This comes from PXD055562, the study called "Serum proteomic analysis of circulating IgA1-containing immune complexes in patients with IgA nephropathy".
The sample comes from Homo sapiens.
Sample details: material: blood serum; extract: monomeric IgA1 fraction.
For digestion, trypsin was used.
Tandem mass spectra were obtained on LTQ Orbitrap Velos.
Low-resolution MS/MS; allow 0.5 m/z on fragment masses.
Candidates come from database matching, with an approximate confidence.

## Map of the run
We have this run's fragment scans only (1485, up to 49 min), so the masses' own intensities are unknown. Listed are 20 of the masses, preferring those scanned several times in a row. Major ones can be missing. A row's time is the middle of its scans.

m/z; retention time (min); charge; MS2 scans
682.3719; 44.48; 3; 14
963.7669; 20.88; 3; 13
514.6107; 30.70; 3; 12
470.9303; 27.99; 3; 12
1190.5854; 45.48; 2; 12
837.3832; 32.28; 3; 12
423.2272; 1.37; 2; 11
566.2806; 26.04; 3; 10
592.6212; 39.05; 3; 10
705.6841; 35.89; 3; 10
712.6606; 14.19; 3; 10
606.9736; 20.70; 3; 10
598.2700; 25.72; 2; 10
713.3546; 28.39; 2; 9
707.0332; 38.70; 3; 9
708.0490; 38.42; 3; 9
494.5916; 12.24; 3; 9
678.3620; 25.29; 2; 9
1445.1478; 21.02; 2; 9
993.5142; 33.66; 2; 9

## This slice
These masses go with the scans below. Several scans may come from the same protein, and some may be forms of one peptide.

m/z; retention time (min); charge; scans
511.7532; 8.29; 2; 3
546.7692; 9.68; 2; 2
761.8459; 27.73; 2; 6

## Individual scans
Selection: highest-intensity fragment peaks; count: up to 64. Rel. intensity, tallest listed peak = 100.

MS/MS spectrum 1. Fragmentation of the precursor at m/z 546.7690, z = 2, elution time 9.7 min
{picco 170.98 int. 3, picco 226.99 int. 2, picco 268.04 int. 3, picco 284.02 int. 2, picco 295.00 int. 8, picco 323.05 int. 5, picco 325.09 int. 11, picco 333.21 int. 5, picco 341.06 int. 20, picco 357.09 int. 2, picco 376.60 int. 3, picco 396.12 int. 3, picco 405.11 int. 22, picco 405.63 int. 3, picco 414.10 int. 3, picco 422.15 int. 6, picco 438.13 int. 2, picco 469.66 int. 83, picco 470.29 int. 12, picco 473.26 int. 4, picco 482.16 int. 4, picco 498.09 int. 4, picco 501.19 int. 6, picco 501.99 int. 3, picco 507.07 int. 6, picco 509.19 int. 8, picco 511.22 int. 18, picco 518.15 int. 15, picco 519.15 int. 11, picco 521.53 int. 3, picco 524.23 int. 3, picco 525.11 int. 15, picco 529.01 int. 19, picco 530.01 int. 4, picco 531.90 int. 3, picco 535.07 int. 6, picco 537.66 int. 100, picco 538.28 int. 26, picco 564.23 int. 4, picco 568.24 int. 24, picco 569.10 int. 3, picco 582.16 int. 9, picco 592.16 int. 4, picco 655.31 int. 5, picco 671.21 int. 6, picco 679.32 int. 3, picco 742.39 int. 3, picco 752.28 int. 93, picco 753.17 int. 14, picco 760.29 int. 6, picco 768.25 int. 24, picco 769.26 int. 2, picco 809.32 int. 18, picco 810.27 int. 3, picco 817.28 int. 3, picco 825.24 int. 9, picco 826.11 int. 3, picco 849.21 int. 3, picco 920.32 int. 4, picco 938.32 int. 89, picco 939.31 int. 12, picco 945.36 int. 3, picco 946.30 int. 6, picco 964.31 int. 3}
Plausible peptides:
* GLPGPPGPQGES | 35%
Assigned peaks:
mz,ion
671.21,y7
768.25,y8
825.24,y9
170.98,b2
268.04,b3
325.09,b4
422.15,b5
501.19,b6-18
655.31,b8-18
537.66,prec-18(2+)
769.26,y8 M+1
826.11,y9 M+1

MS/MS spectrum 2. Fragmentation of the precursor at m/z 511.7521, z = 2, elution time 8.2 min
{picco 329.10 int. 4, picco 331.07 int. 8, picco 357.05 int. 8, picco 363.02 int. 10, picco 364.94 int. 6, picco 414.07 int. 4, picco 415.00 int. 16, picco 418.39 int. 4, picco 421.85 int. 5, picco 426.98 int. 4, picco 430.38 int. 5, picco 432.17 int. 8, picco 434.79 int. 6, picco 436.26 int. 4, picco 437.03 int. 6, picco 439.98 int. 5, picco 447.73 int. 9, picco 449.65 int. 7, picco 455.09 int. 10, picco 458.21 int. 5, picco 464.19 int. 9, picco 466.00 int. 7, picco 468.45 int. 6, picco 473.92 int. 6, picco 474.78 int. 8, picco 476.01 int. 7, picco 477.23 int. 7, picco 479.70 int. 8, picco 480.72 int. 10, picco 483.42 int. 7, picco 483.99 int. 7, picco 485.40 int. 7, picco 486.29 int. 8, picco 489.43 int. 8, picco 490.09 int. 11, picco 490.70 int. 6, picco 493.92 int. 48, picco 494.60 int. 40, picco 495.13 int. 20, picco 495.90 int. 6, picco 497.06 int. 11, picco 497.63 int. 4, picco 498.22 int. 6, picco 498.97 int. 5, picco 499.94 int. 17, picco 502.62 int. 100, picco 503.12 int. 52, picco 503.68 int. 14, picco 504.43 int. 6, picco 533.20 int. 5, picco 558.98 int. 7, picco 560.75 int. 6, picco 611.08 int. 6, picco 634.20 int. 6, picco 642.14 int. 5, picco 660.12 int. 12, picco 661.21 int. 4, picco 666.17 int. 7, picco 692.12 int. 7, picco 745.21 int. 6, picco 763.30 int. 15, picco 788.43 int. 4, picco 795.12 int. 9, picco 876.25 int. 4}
Plausible peptides:
* QVCVFDPSK | 50%
* FSMPGDQIK | 15%
More than one peptide fits the precursor and some of the fragments.
Assigned peaks, assuming the first:
mz,ion
795.12,y7
447.73,y8(2+)
502.62,prec-18(2+)

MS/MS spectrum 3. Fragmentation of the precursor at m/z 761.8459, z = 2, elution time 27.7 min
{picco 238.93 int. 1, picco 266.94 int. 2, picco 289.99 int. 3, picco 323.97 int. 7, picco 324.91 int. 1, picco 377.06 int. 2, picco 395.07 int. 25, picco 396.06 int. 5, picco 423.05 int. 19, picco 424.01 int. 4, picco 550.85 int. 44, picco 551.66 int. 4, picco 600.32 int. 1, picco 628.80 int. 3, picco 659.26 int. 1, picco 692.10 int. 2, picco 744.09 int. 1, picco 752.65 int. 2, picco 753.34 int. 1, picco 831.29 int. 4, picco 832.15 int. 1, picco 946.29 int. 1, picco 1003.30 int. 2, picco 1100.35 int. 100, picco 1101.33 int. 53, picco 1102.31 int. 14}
Plausible peptides:
* YCGVPGDGDEELLR | 99%
Assigned peaks:
mz,ion
659.26,y5
831.29,y7
1100.35,y10
550.85,y10(2+)
628.80,y12(2+)
266.94,b2
323.97,b3
423.05,b4
692.10,b7
238.93,a2
395.07,a4
752.65,prec-18(2+)
424.01,b4 M+1
832.15,y7 M+1
1101.33,y10 M+1

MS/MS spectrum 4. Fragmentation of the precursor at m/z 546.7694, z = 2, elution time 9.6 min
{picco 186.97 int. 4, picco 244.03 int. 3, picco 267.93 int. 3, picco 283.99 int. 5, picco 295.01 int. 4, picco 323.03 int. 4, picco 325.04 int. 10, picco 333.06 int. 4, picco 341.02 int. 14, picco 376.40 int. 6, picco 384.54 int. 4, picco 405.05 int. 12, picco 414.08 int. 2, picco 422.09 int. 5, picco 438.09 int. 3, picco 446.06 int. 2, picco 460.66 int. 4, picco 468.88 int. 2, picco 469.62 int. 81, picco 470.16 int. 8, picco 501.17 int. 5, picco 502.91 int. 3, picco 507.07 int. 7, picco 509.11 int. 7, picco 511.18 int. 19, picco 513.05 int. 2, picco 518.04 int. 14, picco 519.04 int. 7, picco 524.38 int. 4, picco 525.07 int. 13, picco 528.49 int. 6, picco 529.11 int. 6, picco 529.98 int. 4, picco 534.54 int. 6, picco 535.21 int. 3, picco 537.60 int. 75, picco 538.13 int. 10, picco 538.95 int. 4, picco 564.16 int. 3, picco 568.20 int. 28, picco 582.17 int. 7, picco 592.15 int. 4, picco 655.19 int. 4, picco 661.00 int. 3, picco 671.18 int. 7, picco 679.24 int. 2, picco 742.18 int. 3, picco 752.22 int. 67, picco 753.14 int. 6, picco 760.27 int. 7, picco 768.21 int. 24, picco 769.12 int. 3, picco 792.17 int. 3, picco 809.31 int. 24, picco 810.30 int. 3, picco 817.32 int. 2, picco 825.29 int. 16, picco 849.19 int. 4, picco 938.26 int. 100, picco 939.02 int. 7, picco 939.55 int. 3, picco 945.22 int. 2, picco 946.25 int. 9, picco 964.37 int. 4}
Plausible peptides: no reliable match

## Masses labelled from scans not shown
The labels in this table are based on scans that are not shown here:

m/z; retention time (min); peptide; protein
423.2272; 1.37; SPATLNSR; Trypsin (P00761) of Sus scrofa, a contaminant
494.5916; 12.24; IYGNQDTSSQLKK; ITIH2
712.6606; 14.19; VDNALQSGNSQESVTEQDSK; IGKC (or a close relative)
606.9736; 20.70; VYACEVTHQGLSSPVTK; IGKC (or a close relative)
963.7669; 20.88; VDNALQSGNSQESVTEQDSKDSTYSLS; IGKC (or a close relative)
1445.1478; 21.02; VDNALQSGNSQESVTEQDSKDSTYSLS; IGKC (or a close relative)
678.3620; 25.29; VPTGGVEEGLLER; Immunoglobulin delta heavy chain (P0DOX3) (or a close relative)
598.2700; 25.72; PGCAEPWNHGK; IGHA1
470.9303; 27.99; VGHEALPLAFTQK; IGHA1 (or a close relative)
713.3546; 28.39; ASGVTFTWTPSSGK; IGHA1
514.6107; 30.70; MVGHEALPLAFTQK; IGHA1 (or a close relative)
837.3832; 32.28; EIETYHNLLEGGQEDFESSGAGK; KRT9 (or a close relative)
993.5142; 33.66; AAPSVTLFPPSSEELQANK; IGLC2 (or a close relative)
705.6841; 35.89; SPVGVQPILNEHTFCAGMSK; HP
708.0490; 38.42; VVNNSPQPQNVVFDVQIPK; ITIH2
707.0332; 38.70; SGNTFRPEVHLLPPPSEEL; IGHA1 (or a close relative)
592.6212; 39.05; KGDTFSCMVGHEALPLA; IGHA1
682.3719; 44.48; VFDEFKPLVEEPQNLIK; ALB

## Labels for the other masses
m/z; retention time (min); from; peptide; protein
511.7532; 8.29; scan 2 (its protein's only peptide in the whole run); QVCVFDPSK (only a guess); KLHL15, if the peptide is right (rests on one peptide)
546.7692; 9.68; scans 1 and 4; GLPGPPGPQGES (only a guess); COL12A1, if the peptide is right
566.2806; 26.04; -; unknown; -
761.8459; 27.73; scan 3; YCGVPGDGDEELLR; AMBP
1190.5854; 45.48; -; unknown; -